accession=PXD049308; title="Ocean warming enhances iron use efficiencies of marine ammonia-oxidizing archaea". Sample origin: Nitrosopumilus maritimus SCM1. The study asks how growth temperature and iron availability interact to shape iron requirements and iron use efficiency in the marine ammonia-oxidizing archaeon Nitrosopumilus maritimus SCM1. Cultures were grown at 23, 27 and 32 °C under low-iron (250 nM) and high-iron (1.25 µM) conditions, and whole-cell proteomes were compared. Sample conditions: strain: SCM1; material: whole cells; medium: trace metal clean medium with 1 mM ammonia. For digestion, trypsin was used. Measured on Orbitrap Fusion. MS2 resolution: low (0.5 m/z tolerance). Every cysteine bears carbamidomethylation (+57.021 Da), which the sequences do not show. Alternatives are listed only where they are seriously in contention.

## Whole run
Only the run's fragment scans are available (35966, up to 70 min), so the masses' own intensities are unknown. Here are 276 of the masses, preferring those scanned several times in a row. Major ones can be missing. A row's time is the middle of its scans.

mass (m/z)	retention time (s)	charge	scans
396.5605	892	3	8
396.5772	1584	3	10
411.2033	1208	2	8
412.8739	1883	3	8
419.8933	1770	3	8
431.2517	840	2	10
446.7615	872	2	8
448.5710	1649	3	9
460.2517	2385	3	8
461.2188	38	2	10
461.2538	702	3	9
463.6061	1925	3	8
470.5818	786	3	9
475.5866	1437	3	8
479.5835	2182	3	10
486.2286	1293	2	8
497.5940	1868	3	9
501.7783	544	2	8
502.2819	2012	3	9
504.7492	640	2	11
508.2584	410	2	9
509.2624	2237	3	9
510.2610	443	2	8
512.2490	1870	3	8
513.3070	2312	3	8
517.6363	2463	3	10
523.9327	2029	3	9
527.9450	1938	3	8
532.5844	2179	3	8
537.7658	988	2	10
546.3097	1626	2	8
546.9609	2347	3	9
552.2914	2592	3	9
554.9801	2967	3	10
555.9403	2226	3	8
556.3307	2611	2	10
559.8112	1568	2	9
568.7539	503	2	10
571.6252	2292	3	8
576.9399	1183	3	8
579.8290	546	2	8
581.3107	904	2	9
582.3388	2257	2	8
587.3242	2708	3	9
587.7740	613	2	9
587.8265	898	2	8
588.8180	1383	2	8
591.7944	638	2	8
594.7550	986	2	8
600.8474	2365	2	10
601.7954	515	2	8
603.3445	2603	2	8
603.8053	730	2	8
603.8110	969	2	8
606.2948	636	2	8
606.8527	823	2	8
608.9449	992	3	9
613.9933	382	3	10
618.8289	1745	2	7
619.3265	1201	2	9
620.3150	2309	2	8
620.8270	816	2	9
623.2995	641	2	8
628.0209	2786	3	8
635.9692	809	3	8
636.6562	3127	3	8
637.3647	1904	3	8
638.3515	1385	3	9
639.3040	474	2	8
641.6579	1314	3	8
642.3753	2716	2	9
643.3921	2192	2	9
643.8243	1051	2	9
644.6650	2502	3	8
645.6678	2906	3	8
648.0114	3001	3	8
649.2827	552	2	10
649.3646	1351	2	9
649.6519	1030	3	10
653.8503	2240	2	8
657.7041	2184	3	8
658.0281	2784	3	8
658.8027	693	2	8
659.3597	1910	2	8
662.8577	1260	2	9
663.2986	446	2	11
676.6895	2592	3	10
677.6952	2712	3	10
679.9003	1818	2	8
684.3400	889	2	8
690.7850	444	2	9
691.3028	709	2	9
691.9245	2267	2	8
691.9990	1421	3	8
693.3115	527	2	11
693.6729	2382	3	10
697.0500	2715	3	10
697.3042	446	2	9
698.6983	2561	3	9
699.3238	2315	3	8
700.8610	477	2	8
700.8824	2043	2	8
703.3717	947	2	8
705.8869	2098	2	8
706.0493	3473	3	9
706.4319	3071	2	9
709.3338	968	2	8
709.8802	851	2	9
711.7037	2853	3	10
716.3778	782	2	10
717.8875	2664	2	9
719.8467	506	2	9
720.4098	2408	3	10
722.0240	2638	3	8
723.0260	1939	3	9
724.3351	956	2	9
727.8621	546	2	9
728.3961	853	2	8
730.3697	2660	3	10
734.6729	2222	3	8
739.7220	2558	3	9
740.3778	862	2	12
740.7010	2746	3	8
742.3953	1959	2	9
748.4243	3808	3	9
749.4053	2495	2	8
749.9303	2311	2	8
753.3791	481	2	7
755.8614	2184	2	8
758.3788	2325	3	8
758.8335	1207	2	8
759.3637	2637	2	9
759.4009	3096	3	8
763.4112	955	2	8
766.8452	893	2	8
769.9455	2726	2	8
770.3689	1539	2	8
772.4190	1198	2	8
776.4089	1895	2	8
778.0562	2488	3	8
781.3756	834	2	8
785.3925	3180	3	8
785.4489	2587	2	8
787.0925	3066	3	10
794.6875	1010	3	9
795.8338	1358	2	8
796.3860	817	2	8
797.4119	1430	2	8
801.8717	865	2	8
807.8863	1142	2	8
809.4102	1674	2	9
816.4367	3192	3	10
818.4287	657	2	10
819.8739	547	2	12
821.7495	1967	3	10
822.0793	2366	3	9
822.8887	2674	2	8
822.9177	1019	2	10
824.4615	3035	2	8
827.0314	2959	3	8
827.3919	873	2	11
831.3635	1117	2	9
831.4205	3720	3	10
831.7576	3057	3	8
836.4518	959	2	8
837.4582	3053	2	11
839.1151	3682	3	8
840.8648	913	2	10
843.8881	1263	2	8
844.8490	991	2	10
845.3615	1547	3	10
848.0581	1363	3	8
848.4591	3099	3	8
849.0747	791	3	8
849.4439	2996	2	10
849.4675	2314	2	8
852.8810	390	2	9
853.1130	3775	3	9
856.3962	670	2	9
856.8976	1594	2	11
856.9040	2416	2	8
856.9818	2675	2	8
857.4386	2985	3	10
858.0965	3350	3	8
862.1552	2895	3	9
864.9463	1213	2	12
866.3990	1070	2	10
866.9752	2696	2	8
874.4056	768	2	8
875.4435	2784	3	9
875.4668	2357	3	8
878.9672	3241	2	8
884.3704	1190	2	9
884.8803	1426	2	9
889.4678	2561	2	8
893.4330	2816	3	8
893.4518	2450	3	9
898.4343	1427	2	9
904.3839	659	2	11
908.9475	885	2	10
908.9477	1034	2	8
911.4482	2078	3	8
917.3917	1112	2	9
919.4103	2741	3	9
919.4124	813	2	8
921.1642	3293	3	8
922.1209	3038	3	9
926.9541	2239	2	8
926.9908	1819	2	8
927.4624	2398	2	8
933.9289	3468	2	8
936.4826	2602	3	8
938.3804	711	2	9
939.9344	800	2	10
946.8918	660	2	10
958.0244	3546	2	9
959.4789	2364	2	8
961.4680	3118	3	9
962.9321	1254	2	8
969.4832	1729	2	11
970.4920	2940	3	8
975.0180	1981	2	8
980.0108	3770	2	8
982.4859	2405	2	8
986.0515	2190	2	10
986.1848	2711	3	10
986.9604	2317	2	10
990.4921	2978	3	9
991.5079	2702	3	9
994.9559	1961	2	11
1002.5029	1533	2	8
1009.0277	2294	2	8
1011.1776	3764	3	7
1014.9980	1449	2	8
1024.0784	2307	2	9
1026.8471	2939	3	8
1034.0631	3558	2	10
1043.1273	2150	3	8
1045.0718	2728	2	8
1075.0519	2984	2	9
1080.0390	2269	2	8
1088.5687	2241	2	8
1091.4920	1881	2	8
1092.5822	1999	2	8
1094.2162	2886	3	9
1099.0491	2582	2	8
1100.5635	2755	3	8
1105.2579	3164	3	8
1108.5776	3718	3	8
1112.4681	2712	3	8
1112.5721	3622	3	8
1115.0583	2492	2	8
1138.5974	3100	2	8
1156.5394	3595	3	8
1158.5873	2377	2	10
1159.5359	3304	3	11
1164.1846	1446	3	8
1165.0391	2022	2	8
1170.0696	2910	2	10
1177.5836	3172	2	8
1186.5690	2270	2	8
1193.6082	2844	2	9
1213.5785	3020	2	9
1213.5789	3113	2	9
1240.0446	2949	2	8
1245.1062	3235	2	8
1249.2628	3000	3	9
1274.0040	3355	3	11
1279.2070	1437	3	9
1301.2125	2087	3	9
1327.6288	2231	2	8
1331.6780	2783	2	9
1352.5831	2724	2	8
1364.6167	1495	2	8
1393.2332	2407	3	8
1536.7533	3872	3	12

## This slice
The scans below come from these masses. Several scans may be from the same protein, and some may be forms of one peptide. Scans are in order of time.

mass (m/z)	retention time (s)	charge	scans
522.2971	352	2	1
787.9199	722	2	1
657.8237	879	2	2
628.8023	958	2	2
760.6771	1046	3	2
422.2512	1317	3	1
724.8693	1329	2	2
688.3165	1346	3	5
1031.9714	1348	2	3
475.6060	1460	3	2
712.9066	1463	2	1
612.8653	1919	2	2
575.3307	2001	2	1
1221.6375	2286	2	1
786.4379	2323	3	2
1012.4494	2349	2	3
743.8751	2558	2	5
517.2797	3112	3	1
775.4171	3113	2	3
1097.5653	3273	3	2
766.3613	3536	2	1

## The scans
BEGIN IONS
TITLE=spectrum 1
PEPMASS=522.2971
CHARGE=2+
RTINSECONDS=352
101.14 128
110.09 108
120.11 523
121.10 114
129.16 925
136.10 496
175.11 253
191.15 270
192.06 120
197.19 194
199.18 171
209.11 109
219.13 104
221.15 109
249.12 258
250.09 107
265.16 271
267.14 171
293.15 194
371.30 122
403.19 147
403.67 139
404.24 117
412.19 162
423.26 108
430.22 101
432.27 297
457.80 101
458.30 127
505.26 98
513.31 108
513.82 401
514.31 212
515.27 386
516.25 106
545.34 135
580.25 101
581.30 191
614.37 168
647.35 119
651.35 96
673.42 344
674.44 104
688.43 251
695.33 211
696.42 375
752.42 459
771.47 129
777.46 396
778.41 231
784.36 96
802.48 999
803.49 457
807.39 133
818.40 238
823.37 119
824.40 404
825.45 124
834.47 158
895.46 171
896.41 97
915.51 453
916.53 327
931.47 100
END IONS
Labelled peaks:
y1 +R 175.11
y4 +GAE 432.27
y5 +I 545.34
y6 +Q 673.42
y7 +E 802.48
y8 +I 915.51
y8 2+ 458.30
b3 +KIE 371.30
b6-H2O 651.35
a1 101.14
prec-H2O 2+ 513.31
y6 13C 674.44
y7 13C 803.49
y8 13C 916.53
Top hit: KIEQIGAER
Match probability: 99%
Source protein: NFACT RNA-binding domain-containing protein (Nmar_0055, A9A546)

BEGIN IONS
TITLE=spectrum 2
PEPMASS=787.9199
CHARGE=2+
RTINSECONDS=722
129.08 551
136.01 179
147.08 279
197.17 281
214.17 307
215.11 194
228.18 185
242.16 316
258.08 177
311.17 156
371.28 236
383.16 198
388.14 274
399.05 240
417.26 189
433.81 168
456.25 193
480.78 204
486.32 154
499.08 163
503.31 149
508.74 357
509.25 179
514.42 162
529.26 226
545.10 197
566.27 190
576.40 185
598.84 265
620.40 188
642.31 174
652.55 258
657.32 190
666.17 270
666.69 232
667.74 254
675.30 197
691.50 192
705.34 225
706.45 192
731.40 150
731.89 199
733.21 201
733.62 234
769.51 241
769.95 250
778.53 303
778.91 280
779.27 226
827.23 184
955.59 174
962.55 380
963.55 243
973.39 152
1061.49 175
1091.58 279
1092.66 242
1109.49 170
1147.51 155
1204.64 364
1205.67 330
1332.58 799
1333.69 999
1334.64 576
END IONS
Labelled peaks:
y1 +K 147.08
y5 620.40
y8 +TQI 962.55
y9 +E 1091.58
y10 +L 1204.64
y11 +E 1333.69
y12 2+ +K 731.40
b2 +IK 242.16
b3 +E 371.28
b8 955.59
y1-H2O 129.08
a2 214.17
a4 456.25
prec-H2O 2+ 778.53
y8 13C 963.55
y9 13C 1092.66
y10 13C 1205.67
y11 13C 1334.64
Top hit: IKELETQISEQEK
Match probability: 99%
Source protein: NFACT RNA-binding domain-containing protein (Nmar_0055, A9A546)

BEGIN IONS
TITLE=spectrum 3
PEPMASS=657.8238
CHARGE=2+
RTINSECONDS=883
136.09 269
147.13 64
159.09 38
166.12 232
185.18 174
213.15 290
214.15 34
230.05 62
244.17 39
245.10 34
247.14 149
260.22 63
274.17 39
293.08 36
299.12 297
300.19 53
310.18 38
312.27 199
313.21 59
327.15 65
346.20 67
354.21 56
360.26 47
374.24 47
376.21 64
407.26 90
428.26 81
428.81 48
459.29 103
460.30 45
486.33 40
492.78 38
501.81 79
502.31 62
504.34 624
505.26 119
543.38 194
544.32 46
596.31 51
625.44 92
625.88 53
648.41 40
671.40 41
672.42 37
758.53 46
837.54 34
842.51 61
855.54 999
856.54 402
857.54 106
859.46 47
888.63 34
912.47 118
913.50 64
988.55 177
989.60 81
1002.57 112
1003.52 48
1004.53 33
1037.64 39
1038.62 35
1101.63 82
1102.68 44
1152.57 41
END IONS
Labelled peaks:
y1 +K 147.13
y2 +Y 310.18
y3 +P 407.26
y4 +P 504.34
y7 +QNI 859.46
y8 +E 988.55
b2 +YY 327.15
y2-NH3 293.08
y7-NH3 842.51
a2 299.12
a3 428.26
y4 13C 505.26
y8 13C 989.60
Top hit: YYEQNIPPYK
Match probability: 99%
Source protein: Glycoside hydrolase family 42 N-terminal domain-containing protein (Nmar_1626, A9A644)

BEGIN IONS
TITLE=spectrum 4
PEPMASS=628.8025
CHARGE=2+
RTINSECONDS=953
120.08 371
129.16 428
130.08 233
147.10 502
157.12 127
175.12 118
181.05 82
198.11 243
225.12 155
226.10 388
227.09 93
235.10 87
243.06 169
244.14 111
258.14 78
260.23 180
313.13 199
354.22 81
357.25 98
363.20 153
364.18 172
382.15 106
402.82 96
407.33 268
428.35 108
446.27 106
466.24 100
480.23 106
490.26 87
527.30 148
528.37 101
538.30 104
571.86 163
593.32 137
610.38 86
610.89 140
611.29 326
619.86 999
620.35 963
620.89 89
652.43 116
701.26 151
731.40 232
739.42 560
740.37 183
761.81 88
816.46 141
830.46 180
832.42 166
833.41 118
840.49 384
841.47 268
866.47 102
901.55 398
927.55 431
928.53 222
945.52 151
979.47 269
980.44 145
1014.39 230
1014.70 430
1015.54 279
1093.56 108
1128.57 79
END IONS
Labelled peaks:
y1 +K 147.10
y2 +I 260.23
y3 +F 407.33
y4 +M 538.30
y5 +N 652.43
y6 +S 739.42
y7 +T 840.49
y8 +S 927.55
y9 +S 1014.70
y10 +N 1128.57
b2 +QN 243.06
y1-H2O 129.16
b2-H2O 225.12
b2-NH3 226.10
b3-NH3 313.13
b7-H2O 701.26
b8-H2O 832.42
b9-H2O 979.47
b10-NH3 1093.56
a5 490.26
prec-H2O 2+ 619.86
F immonium 120.08
y6 13C 740.37
y7 13C 841.47
y8 13C 928.53
y9 13C 1015.54
Top hit: QNSSTSNMFIK
Match probability: 99%
Source protein: 5-carboxymethyl-2-hydroxymuconate Delta-isomerase (Nmar_0310, A9A422)

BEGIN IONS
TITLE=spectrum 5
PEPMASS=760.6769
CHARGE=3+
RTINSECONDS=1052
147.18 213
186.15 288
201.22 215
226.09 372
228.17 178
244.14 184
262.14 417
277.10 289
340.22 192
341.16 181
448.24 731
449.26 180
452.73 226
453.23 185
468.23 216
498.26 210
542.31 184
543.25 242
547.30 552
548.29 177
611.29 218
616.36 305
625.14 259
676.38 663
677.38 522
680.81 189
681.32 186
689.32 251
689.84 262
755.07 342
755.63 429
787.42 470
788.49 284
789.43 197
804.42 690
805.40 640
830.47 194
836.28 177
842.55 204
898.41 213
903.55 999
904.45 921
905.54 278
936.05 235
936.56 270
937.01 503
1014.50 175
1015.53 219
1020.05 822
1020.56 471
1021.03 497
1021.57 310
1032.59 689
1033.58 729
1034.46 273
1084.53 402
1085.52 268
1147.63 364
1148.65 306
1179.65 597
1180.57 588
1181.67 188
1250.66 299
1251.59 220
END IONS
Labelled peaks:
y1 +K 147.18
y2 +D 262.14
y4 +GE 448.24
y5 +V 547.30
y6 +E 676.38
y7 +Q 804.42
y8 +V 903.55
y9 +E 1032.59
y10 +F 1179.65
y11 +A 1250.66
b11 2+ 625.14
b12 2+ +E 689.32
y7-NH3 787.42
y9-H2O 1014.50
y9-NH3 1015.53
b2-NH3 226.09
b3-H2O 340.22
b4-H2O 468.23
b10-H2O 2+ 542.31
b17-H2O 2+ 936.56
prec-H2O 3+ 755.07
y4 13C 449.26
y5 13C 548.29
y7-NH3 13C 788.49
y11 13C 1251.59
Top hit: QNDKPEGTCAFEVQEVGEDK
Match probability: 99%
Source protein: Glycoside hydrolase family 42 N-terminal domain-containing protein (Nmar_1626, A9A644)

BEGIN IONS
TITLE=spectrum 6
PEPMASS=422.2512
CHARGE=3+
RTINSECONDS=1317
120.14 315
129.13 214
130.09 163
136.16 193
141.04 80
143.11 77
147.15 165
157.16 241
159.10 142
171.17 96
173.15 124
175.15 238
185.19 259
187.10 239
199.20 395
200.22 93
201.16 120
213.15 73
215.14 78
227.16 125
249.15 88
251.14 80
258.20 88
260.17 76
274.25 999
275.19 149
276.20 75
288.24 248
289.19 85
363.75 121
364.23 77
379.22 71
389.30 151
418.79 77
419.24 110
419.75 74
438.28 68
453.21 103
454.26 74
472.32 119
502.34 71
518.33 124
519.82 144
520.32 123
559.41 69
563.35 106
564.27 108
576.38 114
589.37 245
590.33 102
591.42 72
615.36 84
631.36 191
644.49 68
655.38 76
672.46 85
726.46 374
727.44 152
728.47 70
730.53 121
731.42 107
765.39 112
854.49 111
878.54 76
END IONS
Labelled peaks:
y1 +R 175.15
y2 +V 274.25
y3 +D 389.30
y4 +I 502.34
y5 +S 589.37
y6 +H 726.46
y6 2+ 363.75
y7 +Q 854.49
y9 2+ +AL 519.82
y10 2+ +L 576.38
b2 +IL 227.16
y1-H2O 157.16
y7-H2O 2+ 418.79
a2 199.20
y5 13C 590.33
y6 13C 727.44
Top hit: ILALQHSIDVR
Match probability: 99%
Source protein: NFACT RNA-binding domain-containing protein (Nmar_0055, A9A546)

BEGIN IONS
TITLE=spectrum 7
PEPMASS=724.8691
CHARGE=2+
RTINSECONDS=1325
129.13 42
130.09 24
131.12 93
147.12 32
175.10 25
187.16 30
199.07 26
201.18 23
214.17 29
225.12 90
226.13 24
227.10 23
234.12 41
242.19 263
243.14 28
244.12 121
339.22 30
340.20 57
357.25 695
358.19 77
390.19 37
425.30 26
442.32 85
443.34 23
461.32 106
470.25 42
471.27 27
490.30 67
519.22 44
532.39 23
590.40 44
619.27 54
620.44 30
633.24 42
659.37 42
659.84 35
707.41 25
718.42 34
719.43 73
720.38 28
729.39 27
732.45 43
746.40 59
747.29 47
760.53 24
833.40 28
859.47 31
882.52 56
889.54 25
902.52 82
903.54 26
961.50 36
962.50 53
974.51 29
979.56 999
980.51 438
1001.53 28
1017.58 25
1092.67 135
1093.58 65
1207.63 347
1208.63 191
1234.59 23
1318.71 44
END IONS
Labelled peaks:
y1 +K 147.12
y2 +S 234.12
y4 +NL 461.32
y5 +E 590.40
y6 +E 719.43
y7 +Y 882.52
y8 +P 979.56
y8 2+ 490.30
y9 +L 1092.67
y10 +D 1207.63
b2 +IQ 242.19
b3 +D 357.25
b4 +L 470.25
b7 +PYE 859.47
y1-H2O 129.13
y8-H2O 961.50
y8-NH3 962.50
y11-NH3 1318.71
b2-NH3 225.12
b3-H2O 339.22
b3-NH3 340.20
a2 214.17
a4 442.32
b3 13C 358.19
y6 13C 720.38
y8 13C 980.51
y9 13C 1093.58
y10 13C 1208.63
Top hit: IQDLPYEENLSK
Match probability: 99%
Source protein: 5-carboxymethyl-2-hydroxymuconate Delta-isomerase (Nmar_0310, A9A422)

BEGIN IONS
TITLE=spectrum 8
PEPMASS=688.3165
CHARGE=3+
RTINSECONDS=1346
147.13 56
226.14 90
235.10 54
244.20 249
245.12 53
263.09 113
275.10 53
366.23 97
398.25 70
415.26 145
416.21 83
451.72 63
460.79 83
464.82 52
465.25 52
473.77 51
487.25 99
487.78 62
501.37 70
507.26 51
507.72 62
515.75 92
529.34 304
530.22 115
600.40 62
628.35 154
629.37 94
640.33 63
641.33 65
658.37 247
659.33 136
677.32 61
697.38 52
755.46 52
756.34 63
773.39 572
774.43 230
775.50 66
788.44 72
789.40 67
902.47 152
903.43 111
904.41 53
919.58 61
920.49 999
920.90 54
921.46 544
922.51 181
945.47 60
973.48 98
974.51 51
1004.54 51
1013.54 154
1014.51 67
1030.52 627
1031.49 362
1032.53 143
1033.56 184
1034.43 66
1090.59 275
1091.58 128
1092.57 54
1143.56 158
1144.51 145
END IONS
Labelled peaks:
y1 +K 147.13
y2 +P 244.20
y4 +GN 415.26
y6 +EN 658.37
y7 +D 773.39
y8 +F 920.49
y8 2+ 460.79
y9 +L 1033.56
y10 +G 1090.59
b3 +LDH 366.23
b5 +YV 628.35
b6 +C 788.44
b7 +N 902.47
b8 +A 973.48
b8 2+ 487.25
b9 +G 1030.52
b9 2+ 515.75
b10 +L 1143.56
y2-H2O 226.14
y4-NH3 398.25
y6-H2O 640.33
y6-NH3 641.33
y7-H2O 755.46
y7-NH3 756.34
a5 600.40
a8 945.47
y5 or b4 529.34
y6 13C 659.33
y7 13C 774.43
b8 13C 974.51
b9 13C 1031.49
y9 13C 1034.43
y10 13C 1091.58
b10 13C 1144.51
Top hit: LDHYVCNAGLFDENGNPK
Match probability: 99%
Source protein: Glycoside hydrolase family 42 N-terminal domain-containing protein (Nmar_1626, A9A644)

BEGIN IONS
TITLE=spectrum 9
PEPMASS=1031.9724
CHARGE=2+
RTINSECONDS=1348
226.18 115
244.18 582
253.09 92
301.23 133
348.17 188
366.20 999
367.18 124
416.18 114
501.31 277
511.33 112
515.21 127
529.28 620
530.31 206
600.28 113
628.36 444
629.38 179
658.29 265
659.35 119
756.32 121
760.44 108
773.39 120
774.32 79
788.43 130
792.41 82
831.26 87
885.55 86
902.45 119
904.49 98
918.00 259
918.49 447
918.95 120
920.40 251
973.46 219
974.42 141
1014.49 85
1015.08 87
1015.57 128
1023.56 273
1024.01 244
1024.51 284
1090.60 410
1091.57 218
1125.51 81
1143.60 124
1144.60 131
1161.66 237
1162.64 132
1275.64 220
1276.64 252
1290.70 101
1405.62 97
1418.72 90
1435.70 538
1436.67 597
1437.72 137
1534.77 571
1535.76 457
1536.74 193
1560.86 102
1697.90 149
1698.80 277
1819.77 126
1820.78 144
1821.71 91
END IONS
Same neutral mass as scan 8, at another charge and at about the same time. Recurring here: that scan's b7, b8, b10, y2, y6, y7, y8 and y10.
Labelled peaks:
y2 +PK 244.18
y6 658.29
y7 +D 773.39
y8 +F 920.40
y10 +GL 1090.60
y11 +A 1161.66
y12 +N 1275.64
y13 +C 1435.70
y14 +V 1534.77
y15 +Y 1697.90
y16 2+ +H 918.00
b3 +LDH 366.20
b5 +YV 628.36
b6 +C 788.43
b7 +N 902.45
b8 +A 973.46
b10 +GL 1143.60
b11 +F 1290.70
b12 +D 1405.62
b16 1819.77
y2-H2O 226.18
y7-NH3 756.32
y9-H2O 1015.57
y11-NH3 1144.60
y13-NH3 1418.72
b3-H2O 348.17
b10-H2O 1125.51
a4 501.31
a5 600.28
a6 760.44
y5-H2O or b4-H2O 511.33
y5 or b4 529.28
b3 13C 367.18
b5 13C 629.38
y6 13C 659.35
b8 13C 974.42
y10 13C 1091.57
y11 13C 1162.64
y13 13C 1436.67
y14 13C 1535.76
b16 13C 1820.78
Top hit: LDHYVCNAGLFDENGNPK
Match probability: 99%
Source protein: Glycoside hydrolase family 42 N-terminal domain-containing protein (Nmar_1626, A9A644)

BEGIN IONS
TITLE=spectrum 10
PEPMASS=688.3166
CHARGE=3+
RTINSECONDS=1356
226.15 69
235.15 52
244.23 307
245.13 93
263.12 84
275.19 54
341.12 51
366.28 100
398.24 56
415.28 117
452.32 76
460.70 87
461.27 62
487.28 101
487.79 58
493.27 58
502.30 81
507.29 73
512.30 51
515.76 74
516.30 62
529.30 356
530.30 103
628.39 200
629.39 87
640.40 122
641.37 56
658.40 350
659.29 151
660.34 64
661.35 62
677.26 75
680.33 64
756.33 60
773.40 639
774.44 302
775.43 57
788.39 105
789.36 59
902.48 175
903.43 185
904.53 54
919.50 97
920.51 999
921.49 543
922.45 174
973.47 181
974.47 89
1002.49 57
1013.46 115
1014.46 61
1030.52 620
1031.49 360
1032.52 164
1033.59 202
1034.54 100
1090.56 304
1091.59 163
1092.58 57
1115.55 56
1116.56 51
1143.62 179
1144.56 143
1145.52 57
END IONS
The same precursor as scan 8 and at about the same time. The peaks in common include scan 8's y2, y4, y6, y7, y8, y8 2+, y9 and y10.
Labelled peaks:
y2 +PK 244.23
y4 +GN 415.28
y6 +EN 658.40
y7 +D 773.40
y8 +F 920.51
y8 2+ 460.70
y9 +L 1033.59
y10 +G 1090.56
b3 +LDH 366.28
b5 +YV 628.39
b6 +C 788.39
b7 +N 902.48
b8 +A 973.47
b8 2+ 487.28
b9 +G 1030.52
b9 2+ 515.76
b10 +L 1143.62
y2-H2O 226.15
y4-NH3 398.24
y6-H2O 640.40
y7-NH3 756.33
y8-NH3 903.43
b9-NH3 1013.46
y5 or b4 529.30
b5 13C 629.39
y6 13C 659.29
y7 13C 774.44
b6 13C 789.36
y8-NH3 13C 904.53
y8 13C 921.49
b8 13C 974.47
b9-NH3 13C 1014.46
b9 13C 1031.49
y9 13C 1034.54
y10 13C 1091.59
b10 13C 1144.56
Top hit: LDHYVCNAGLFDENGNPK
Match probability: 99%
Source protein: Glycoside hydrolase family 42 N-terminal domain-containing protein (Nmar_1626, A9A644)

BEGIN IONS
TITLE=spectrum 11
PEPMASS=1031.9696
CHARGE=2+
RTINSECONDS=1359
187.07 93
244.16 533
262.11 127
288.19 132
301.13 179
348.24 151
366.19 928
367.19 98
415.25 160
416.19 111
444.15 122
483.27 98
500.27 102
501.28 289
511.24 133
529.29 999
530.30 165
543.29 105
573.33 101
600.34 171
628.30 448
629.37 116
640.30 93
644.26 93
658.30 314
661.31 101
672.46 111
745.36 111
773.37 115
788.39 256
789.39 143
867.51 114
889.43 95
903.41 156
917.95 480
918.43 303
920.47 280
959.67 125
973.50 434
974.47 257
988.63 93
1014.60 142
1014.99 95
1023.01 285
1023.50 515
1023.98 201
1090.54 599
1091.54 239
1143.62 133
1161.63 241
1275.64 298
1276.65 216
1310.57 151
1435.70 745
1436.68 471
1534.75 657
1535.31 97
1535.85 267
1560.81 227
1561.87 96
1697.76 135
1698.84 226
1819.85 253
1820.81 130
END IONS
Same neutral mass as scan 8, in a different charge state and at about the same time. Shared peaks include that scan's b8, b10, y2, y4, y6, y7, y8 and y10.
Labelled peaks:
y2 +PK 244.16
y4 +GN 415.25
y6 +EN 658.30
y7 +D 773.37
y8 +F 920.47
y10 +GL 1090.54
y11 +A 1161.63
y12 +N 1275.64
y13 +C 1435.70
y14 +V 1534.75
y15 +Y 1697.76
y16 2+ +H 917.95
b3 +LDH 366.19
b5 +YV 628.30
b6 +C 788.39
b8 +NA 973.50
b10 +GL 1143.62
b16 1819.85
y6-H2O 640.30
y8-NH3 903.41
b3-H2O 348.24
b4-H2O 511.24
a4 501.28
a5 600.34
y5 or b4 529.29
prec-H2O 2+ 1023.01
b3 13C 367.19
b5 13C 629.37
b6 13C 789.39
b8 13C 974.47
y10 13C 1091.54
y12 13C 1276.65
y13 13C 1436.68
b16 13C 1820.81
Top hit: LDHYVCNAGLFDENGNPK
Match probability: 99%
Source protein: Glycoside hydrolase family 42 N-terminal domain-containing protein (Nmar_1626, A9A644)

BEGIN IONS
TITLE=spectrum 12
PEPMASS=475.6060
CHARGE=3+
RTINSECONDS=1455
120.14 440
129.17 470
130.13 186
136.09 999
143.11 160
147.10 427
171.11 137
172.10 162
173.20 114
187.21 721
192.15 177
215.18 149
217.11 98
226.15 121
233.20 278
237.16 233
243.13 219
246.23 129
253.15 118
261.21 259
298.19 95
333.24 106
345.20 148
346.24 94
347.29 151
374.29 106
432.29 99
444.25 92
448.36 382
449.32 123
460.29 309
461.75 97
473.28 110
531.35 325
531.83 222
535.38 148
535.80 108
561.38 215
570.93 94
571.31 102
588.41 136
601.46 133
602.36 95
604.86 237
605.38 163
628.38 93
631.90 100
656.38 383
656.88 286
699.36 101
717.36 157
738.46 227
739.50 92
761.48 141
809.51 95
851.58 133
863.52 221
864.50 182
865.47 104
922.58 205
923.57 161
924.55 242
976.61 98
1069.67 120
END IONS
Labelled peaks:
y1 +K 147.10
y2 +N 261.21
y3 +L 374.29
y4 +V 473.28
y5 +Q 601.46
y6 +H 738.46
y7 +L 851.58
y8 +A 922.58
y8 2+ 461.75
y9 +F 1069.67
y9 2+ 535.38
y10 2+ +A 571.31
y12 2+ +GN 656.38
b2 +IG 171.11
y1-H2O 129.17
y2-H2O 243.13
a2 or b3 2+ 143.11
F immonium 120.14
y6 13C 739.50
Top hit: IGNAFALHQVLNK
Match probability: 99%
Source protein: Glycoside hydrolase family 42 N-terminal domain-containing protein (Nmar_1626, A9A644)

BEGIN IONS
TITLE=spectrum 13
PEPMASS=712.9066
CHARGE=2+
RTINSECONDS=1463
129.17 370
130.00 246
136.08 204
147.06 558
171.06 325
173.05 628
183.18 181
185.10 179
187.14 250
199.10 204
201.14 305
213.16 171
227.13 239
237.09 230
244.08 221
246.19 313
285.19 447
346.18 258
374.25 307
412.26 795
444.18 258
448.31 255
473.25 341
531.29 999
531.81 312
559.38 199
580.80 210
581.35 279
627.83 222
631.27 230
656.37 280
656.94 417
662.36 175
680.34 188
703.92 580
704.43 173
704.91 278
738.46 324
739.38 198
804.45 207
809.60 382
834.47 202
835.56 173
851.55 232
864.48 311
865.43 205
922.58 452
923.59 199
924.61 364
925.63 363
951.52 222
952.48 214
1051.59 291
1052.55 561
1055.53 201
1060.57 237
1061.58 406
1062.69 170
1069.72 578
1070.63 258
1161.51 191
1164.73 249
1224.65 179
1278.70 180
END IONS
Same neutral mass as scan 12, at another charge and at about the same time. The peaks in common include that scan's y1, y3, y4, y6, y7, y8, y9 and y12 2+.
Labelled peaks:
y1 +K 147.06
y3 +LN 374.25
y4 +V 473.25
y6 +HQ 738.46
y7 +L 851.55
y8 +A 922.58
y9 +F 1069.72
y11 2+ +NA 627.83
y12 2+ +G 656.37
b2 +IG 171.06
b3 +N 285.19
b10 1051.59
b11 +L 1164.73
b12 +N 1278.70
y1-H2O 129.17
y2-NH3 244.08
y7-NH3 834.47
prec-H2O 2+ 703.92
y6 13C 739.38
y8 13C 923.59
y9 13C 1070.63
Top hit: IGNAFALHQVLNK
Match probability: 99%
Source protein: Glycoside hydrolase family 42 N-terminal domain-containing protein (Nmar_1626, A9A644)

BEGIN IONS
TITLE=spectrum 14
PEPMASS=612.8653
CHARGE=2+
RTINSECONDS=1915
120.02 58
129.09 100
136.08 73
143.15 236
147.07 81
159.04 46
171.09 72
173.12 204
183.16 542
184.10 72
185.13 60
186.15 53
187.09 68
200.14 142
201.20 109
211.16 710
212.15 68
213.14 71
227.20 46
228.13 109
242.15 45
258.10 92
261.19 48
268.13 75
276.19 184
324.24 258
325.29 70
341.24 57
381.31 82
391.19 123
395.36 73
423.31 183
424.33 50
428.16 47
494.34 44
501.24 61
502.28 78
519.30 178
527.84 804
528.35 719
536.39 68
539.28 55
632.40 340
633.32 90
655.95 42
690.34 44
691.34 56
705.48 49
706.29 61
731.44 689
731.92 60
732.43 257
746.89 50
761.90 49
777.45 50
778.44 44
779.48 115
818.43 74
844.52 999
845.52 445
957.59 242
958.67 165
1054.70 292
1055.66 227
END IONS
Labelled peaks:
y1 +K 147.07
y2 +E 276.19
y3 +D 391.19
y4 +Q 519.30
y5 +I 632.40
y6 +V 731.44
y7 +I 844.52
y8 +L 957.59
y9 +P 1054.70
y9 2+ 527.84
b2 +GI 171.09
b3 +P 268.13
b4 +L 381.31
b5 +I 494.34
y1-H2O 129.09
y2-H2O 258.10
y4-H2O 501.24
y4-NH3 502.28
a2 143.15
y5 13C 633.32
y7 13C 845.52
y8 13C 958.67
y9 13C 1055.66
Top hit: GIPLIVIQDEK
Match probability: 99%
Source protein: NFACT RNA-binding domain-containing protein (Nmar_0055, A9A546)

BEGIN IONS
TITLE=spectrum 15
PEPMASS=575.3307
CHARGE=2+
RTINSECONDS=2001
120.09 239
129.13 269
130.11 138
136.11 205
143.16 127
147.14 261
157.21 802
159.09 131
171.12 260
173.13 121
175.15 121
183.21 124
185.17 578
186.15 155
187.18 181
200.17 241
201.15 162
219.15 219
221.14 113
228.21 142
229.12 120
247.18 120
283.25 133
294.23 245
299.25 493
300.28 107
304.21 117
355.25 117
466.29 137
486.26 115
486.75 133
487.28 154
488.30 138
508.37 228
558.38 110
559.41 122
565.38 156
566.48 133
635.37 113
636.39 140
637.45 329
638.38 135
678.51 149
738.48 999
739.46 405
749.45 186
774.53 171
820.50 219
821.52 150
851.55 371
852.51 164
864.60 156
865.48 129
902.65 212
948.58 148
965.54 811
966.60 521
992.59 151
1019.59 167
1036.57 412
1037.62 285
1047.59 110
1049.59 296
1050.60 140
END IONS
Labelled peaks:
y1 +K 147.14
y2 +F 294.23
y4 +TI 508.37
y5 +E 637.45
y6 +T 738.48
y7 +L 851.55
y8 +N 965.54
y9 +A 1036.57
b2 +LA 185.17
b3 +N 299.25
y1-H2O 129.13
y8-NH3 948.58
y9-NH3 1019.59
a2 157.21
F immonium 120.09
y5 13C 638.38
y6 13C 739.46
y7 13C 852.51
y8 13C 966.60
y9 13C 1037.62
Top hit: LANLTETIFK
Match probability: 99%
Source protein: Phosphopantetheine adenylyltransferase (coaD, A9A4T6)

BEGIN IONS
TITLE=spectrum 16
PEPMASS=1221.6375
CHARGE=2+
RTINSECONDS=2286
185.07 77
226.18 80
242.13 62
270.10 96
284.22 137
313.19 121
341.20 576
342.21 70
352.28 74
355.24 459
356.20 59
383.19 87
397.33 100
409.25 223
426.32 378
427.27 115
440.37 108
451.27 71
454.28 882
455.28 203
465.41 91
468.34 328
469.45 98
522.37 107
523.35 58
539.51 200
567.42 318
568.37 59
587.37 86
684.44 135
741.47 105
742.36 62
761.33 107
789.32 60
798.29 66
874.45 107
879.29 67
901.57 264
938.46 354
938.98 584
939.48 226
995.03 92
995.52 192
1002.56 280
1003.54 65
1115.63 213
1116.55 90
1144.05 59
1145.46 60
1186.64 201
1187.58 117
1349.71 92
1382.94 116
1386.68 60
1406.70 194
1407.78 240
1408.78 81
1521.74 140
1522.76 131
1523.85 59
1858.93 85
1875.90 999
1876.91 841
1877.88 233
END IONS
Labelled peaks:
y5 587.37
y6 +P 684.44
y7 +G 741.47
y8 +C 901.57
y9 +T 1002.56
y10 +L 1115.63
y11 +A 1186.64
y12 +Y 1349.71
y13 +G 1406.70
y14 +D 1521.74
y14 2+ 761.33
y17 +PQE 1875.90
y17 2+ 938.46
y18 2+ +I 995.03
b2 +LA 185.07
b3 +V 284.22
b4 +G 341.20
b5 +I 454.28
b6 +I 567.42
y2-H2O 242.13
y17-NH3 1858.93
a4 313.19
a5 426.32
a6 539.51
b5 13C 455.28
b6 13C 568.37
y7 13C 742.36
y9 13C 1003.54
y10 13C 1116.55
y11 13C 1187.58
y14 13C 1522.76
y17 13C 1876.91
Top hit: LAVGIIPQEDGYALTCGPPETIK
Match probability: 99%
Source protein: NFACT RNA-binding domain-containing protein (Nmar_0055, A9A546)

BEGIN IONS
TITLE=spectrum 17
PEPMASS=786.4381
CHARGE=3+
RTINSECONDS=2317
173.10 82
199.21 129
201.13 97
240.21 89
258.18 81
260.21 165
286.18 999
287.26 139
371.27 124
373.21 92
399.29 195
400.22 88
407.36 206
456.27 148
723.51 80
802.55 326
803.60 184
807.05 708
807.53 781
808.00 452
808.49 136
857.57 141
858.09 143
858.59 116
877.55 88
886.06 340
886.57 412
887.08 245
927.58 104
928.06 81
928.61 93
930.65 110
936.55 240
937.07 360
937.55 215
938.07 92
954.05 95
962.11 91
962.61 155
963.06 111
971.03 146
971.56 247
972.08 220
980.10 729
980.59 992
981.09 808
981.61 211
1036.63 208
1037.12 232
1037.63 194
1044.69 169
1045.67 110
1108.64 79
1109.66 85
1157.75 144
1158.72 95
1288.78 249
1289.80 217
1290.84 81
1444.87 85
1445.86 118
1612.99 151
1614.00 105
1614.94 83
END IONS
Labelled peaks:
y2 +LK 260.21
y3 +F 407.36
y7 802.55
y8 +K 930.65
y9 +N 1044.69
y10 +L 1157.75
y11 +M 1288.78
y13 +GV 1444.87
y15 +PA 1612.99
y15 2+ 807.05
y16 2+ +T 857.57
y17 2+ +G 886.06
y18 2+ +T 936.55
y19 2+ +S 980.10
y20 2+ +I 1036.63
b2 +GD 173.10
b3 +I 286.18
b4 +I 399.29
b8 2+ 373.21
y18-H2O 2+ 927.58
a3 258.18
a4 371.27
y7 13C 803.60
y9 13C 1045.67
y10 13C 1158.72
y11 13C 1289.80
y15 13C 1614.00
Top hit: GDIISTGTPAGVMLNKPNAIFLK
Match probability: 99%
Source protein: 5-carboxymethyl-2-hydroxymuconate Delta-isomerase (Nmar_0310, A9A422)

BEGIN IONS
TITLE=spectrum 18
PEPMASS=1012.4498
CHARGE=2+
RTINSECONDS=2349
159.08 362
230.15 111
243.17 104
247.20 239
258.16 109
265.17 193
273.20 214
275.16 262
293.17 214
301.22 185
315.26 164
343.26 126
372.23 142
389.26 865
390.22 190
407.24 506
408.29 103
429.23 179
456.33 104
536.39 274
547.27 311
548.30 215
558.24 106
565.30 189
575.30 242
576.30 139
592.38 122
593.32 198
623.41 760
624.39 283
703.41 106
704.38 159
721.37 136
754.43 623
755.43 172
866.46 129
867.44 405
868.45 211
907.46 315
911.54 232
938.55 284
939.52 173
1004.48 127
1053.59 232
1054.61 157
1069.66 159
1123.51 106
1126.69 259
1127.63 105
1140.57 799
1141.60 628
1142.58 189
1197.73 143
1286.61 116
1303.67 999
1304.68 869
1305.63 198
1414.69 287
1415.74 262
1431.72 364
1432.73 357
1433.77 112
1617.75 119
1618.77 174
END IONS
Labelled peaks:
y3 +NQK 389.26
y4 +F 536.39
y5 +S 623.41
y6 +M 754.43
y8 +AL 938.55
y9 +D 1053.59
y10 +S 1140.57
y11 +Y 1303.67
y12 +Q 1431.72
b2 +EY 293.17
b3 +N 407.24
b4 +W 593.32
b5 +Q 721.37
y2-NH3 258.16
y3-NH3 372.23
y11-NH3 1286.61
y12-NH3 1414.69
b4-H2O 575.30
b5-H2O 703.41
b5-NH3 704.38
b6-H2O 866.46
b13-NH3 1618.77
a2 265.17
a4 565.30
b2-H2O or y2 275.16
y7 or b6-NH3 867.44
y13 or b13-H2O 1617.75
W immonium 159.08
b3 13C 408.29
y5 13C 624.39
y6 13C 755.43
y8 13C 939.52
y9 13C 1054.61
y10 13C 1141.60
y11 13C 1304.68
y12-NH3 13C 1415.74
y12 13C 1432.73
Top hit: EYNWQYSDALMSFNQK
Match probability: 99%
Source protein: Glycoside hydrolase family 42 N-terminal domain-containing protein (Nmar_1626, A9A644)

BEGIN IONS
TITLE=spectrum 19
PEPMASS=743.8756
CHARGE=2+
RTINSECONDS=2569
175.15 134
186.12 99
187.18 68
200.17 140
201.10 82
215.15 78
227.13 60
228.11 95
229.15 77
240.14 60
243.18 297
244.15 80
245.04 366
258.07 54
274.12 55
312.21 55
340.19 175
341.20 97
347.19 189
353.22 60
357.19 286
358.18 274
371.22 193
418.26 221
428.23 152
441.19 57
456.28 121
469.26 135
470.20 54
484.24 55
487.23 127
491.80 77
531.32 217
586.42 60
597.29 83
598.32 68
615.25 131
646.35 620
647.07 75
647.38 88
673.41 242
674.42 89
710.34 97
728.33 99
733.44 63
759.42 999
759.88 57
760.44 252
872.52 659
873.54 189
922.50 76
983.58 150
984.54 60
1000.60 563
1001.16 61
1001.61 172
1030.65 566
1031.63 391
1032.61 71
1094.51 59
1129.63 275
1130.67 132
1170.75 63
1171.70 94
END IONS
Labelled peaks:
y1 +R 175.15
y3 +GD 347.19
y4 +A 418.26
y5 +L 531.32
y6 +D 646.35
y7 +I 759.42
y8 +I 872.52
y9 +Q 1000.60
y10 +E 1129.63
b2 +ED 245.04
b3 +L 358.18
b4 +E 487.23
b5 +Q 615.25
b6 +I 728.33
y9-NH3 983.58
y9-H2O 2+ 491.80
b2-H2O 227.13
b2-NH3 228.11
b3-H2O 340.19
b4-H2O 469.26
b5-H2O 597.29
b6-H2O 710.34
y8 13C 873.54
y9-NH3 13C 984.54
y10 13C 1130.67
Top hit: EDLEQIIDLAGDR
Match probability: 99%
Source protein: Glycoside hydrolase family 42 N-terminal domain-containing protein (Nmar_1626, A9A644)

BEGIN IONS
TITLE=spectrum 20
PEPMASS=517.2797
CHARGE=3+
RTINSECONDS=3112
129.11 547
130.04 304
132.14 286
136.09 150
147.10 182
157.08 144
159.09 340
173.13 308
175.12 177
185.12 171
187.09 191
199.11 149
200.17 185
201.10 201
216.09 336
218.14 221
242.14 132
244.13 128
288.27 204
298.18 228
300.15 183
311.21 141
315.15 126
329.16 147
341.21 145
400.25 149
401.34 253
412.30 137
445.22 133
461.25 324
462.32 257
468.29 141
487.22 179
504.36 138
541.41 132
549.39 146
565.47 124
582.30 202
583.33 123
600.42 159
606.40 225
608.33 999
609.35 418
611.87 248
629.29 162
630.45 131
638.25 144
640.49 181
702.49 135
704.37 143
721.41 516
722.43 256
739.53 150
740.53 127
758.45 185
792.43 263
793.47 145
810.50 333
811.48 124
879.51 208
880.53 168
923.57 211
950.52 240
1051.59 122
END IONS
Labelled peaks:
y1 +K 147.10
y2 +A 218.14
y4 +NE 461.25
y5 +F 608.33
y6 +L 721.41
y7 +A 792.43
y8 +S 879.51
y9 +A 950.52
b2 +AS 159.09
b4 +LQ 400.25
b5 +S 487.22
b6 +I 600.42
b8 +AS 758.45
b14 2+ 702.49
y1-H2O 129.11
y2-H2O 200.17
y3-H2O 329.16
y6-NH3 704.37
b6-H2O 582.30
a3 or b5 2+ 244.13
y5 13C 609.35
y6 13C 722.43
y7 13C 793.47
Top hit: ASLQSIASALFNEAK
Match probability: 99%
Source protein: NFACT RNA-binding domain-containing protein (Nmar_0055, A9A546)

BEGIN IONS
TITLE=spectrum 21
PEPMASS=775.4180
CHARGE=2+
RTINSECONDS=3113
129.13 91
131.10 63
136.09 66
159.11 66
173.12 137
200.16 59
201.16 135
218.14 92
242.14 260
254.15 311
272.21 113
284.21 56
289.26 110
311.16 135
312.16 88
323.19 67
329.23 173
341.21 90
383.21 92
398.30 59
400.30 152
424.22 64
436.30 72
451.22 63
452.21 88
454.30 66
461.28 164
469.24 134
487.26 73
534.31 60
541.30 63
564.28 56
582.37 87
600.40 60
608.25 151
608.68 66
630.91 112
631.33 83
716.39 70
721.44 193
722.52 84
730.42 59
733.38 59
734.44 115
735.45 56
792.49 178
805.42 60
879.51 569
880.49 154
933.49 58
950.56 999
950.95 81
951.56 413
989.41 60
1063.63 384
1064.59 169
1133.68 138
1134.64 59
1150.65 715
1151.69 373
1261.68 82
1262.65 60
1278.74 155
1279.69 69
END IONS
The same neutral mass as scan 20, in a different charge state and at about the same time. Shared peaks include scan 20's b6, y2, y4, y5, y6, y7, y8 and y9.
Labelled peaks:
y2 +AK 218.14
y4 +NE 461.28
y5 +F 608.25
y6 +L 721.44
y7 +A 792.49
y8 +S 879.51
y9 +A 950.56
y10 +I 1063.63
y11 +S 1150.65
y12 +Q 1278.74
b2 +AS 159.11
b3 +L 272.21
b4 +Q 400.30
b5 +S 487.26
b6 +I 600.40
y1-H2O 129.13
y2-H2O 200.16
y2-NH3 201.16
y3-H2O 329.23
y9-NH3 933.49
y11-NH3 1133.68
y12-NH3 1261.68
y12-H2O 2+ 630.91
b3-H2O 254.15
b4-NH3 383.21
b5-H2O 469.24
b6-H2O 582.37
a2 131.10
a8 730.42
y6 13C 722.52
y8 13C 880.49
y10 13C 1064.59
y11-NH3 13C 1134.64
y11 13C 1151.69
y12-NH3 13C 1262.65
y12 13C 1279.69
Top hit: ASLQSIASALFNEAK
Match probability: 99%
Source protein: NFACT RNA-binding domain-containing protein (Nmar_0055, A9A546)

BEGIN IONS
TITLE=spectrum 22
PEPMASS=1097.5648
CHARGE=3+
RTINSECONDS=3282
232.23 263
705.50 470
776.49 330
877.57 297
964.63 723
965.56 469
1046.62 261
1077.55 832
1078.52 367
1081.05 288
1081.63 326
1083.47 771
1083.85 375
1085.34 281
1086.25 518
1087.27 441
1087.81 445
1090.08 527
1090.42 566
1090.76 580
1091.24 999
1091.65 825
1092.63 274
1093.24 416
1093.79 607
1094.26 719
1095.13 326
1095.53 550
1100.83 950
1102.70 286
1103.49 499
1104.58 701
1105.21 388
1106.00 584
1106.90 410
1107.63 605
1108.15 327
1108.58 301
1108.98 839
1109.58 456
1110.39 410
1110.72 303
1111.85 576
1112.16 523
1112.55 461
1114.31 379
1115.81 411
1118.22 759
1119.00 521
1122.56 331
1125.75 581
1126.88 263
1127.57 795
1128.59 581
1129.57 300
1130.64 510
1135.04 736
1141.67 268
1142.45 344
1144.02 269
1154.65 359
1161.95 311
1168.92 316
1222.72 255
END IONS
Labelled peaks:
y2 +GR 232.23
y7 705.50
y8 +A 776.49
y9 +T 877.57
y10 +S 964.63
y11 +Y 1127.57
b12 1222.72
prec-H2O 3+ 1091.65
y10 13C 965.56
y11 13C 1128.59
Top hit: IGLVINSPNQSVTLQELDEIYSTASESGIGR
Match probability: 60%
Source protein: Glycoside hydrolase family 42 N-terminal domain-containing protein (Nmar_1626, A9A644), if the peptide is right

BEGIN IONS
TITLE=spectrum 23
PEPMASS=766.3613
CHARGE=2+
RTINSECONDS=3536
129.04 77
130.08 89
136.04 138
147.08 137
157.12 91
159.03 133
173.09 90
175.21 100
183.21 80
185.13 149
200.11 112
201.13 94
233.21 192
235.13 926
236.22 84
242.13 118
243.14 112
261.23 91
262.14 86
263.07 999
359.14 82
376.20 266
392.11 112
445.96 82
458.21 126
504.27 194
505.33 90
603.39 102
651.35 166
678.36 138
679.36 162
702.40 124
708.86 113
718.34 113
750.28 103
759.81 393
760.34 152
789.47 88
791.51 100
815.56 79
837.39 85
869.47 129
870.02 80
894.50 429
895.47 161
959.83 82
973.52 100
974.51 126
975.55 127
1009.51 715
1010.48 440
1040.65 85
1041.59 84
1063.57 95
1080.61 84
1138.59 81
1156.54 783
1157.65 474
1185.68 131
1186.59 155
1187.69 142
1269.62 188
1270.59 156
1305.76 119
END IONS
Labelled peaks:
y1 +K 147.08
y4 +DEI 504.27
y5 +F 651.35
y6 +W 837.39
y7 +G 894.50
y8 +D 1009.51
y9 +F 1156.54
y10 +L 1269.62
y11 2+ +F 708.86
b2 +DF 263.07
b3 +L 376.20
y1-H2O 129.04
y1-NH3 130.08
y2-H2O 242.13
a2 235.13
W immonium 159.03
y7 13C 895.47
y8 13C 1010.48
y9 13C 1157.65
y10 13C 1270.59
Top hit: DFLFDGWFDEIK
Match probability: 99%
Source protein: 5-carboxymethyl-2-hydroxymuconate Delta-isomerase (Nmar_0310, A9A422)

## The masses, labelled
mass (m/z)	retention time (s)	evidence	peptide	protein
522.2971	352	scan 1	KIEQIGAER	NFACT RNA-binding domain-containing protein (A9A546)
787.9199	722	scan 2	IKELETQISEQEK	NFACT RNA-binding domain-containing protein (A9A546)
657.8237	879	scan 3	YYEQNIPPYK	Glycoside hydrolase family 42 N-terminal domain-containing protein (A9A644)
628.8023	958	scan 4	QNSSTSNMFIK	5-carboxymethyl-2-hydroxymuconate Delta-isomerase (A9A422)
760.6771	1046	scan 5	QNDKPEGTCAFEVQEVGEDK	Glycoside hydrolase family 42 N-terminal domain-containing protein (A9A644)
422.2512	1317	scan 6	ILALQHSIDVR	NFACT RNA-binding domain-containing protein (A9A546)
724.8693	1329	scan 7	IQDLPYEENLSK	5-carboxymethyl-2-hydroxymuconate Delta-isomerase (A9A422)
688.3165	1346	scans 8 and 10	LDHYVCNAGLFDENGNPK	Glycoside hydrolase family 42 N-terminal domain-containing protein (A9A644)
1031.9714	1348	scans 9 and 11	LDHYVCNAGLFDENGNPK	Glycoside hydrolase family 42 N-terminal domain-containing protein (A9A644)
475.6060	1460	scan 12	IGNAFALHQVLNK	Glycoside hydrolase family 42 N-terminal domain-containing protein (A9A644)
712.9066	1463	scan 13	IGNAFALHQVLNK	Glycoside hydrolase family 42 N-terminal domain-containing protein (A9A644)
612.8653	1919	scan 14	GIPLIVIQDEK	NFACT RNA-binding domain-containing protein (A9A546)
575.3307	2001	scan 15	LANLTETIFK	coaD
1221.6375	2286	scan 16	LAVGIIPQEDGYALTCGPPETIK	NFACT RNA-binding domain-containing protein (A9A546)
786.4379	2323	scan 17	GDIISTGTPAGVMLNKPNAIFLK	5-carboxymethyl-2-hydroxymuconate Delta-isomerase (A9A422)
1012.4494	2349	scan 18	EYNWQYSDALMSFNQK	Glycoside hydrolase family 42 N-terminal domain-containing protein (A9A644)
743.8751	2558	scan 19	EDLEQIIDLAGDR	Glycoside hydrolase family 42 N-terminal domain-containing protein (A9A644)
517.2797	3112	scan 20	ASLQSIASALFNEAK	NFACT RNA-binding domain-containing protein (A9A546)
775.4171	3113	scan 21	ASLQSIASALFNEAK	NFACT RNA-binding domain-containing protein (A9A546)
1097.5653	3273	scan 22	IGLVINSPNQSVTLQELDEIYSTASESGIGR (uncertain)	Glycoside hydrolase family 42 N-terminal domain-containing protein (A9A644), if the peptide is right
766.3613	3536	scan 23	DFLFDGWFDEIK	5-carboxymethyl-2-hydroxymuconate Delta-isomerase (A9A422)

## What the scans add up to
- Scans 1, 2, 6, 14, 16, 20 and 21: 6 peptides of NFACT RNA-binding domain-containing protein (Nmar_0055, A9A546). These scans cover residues 89-97, 131-141, 294-306, 357-367, 374-388 and 556-578 of its 652 residues.
- Scans 3, 5, 8, 9, 10, 11, 12, 13, 18 and 19: 6 peptides of Glycoside hydrolase family 42 N-terminal domain-containing protein (Nmar_1626, A9A644). These scans cover residues 88-103, 169-178, 197-209, 246-258, 306-325 and 343-360 of its 374 residues. Scan 22 may belong here too.
- Scans 4, 7, 17 and 23: 4 peptides of 5-carboxymethyl-2-hydroxymuconate Delta-isomerase (Nmar_0310, A9A422). These scans cover residues 42-53, 56-67, 215-225 and 242-264 of its 289 residues.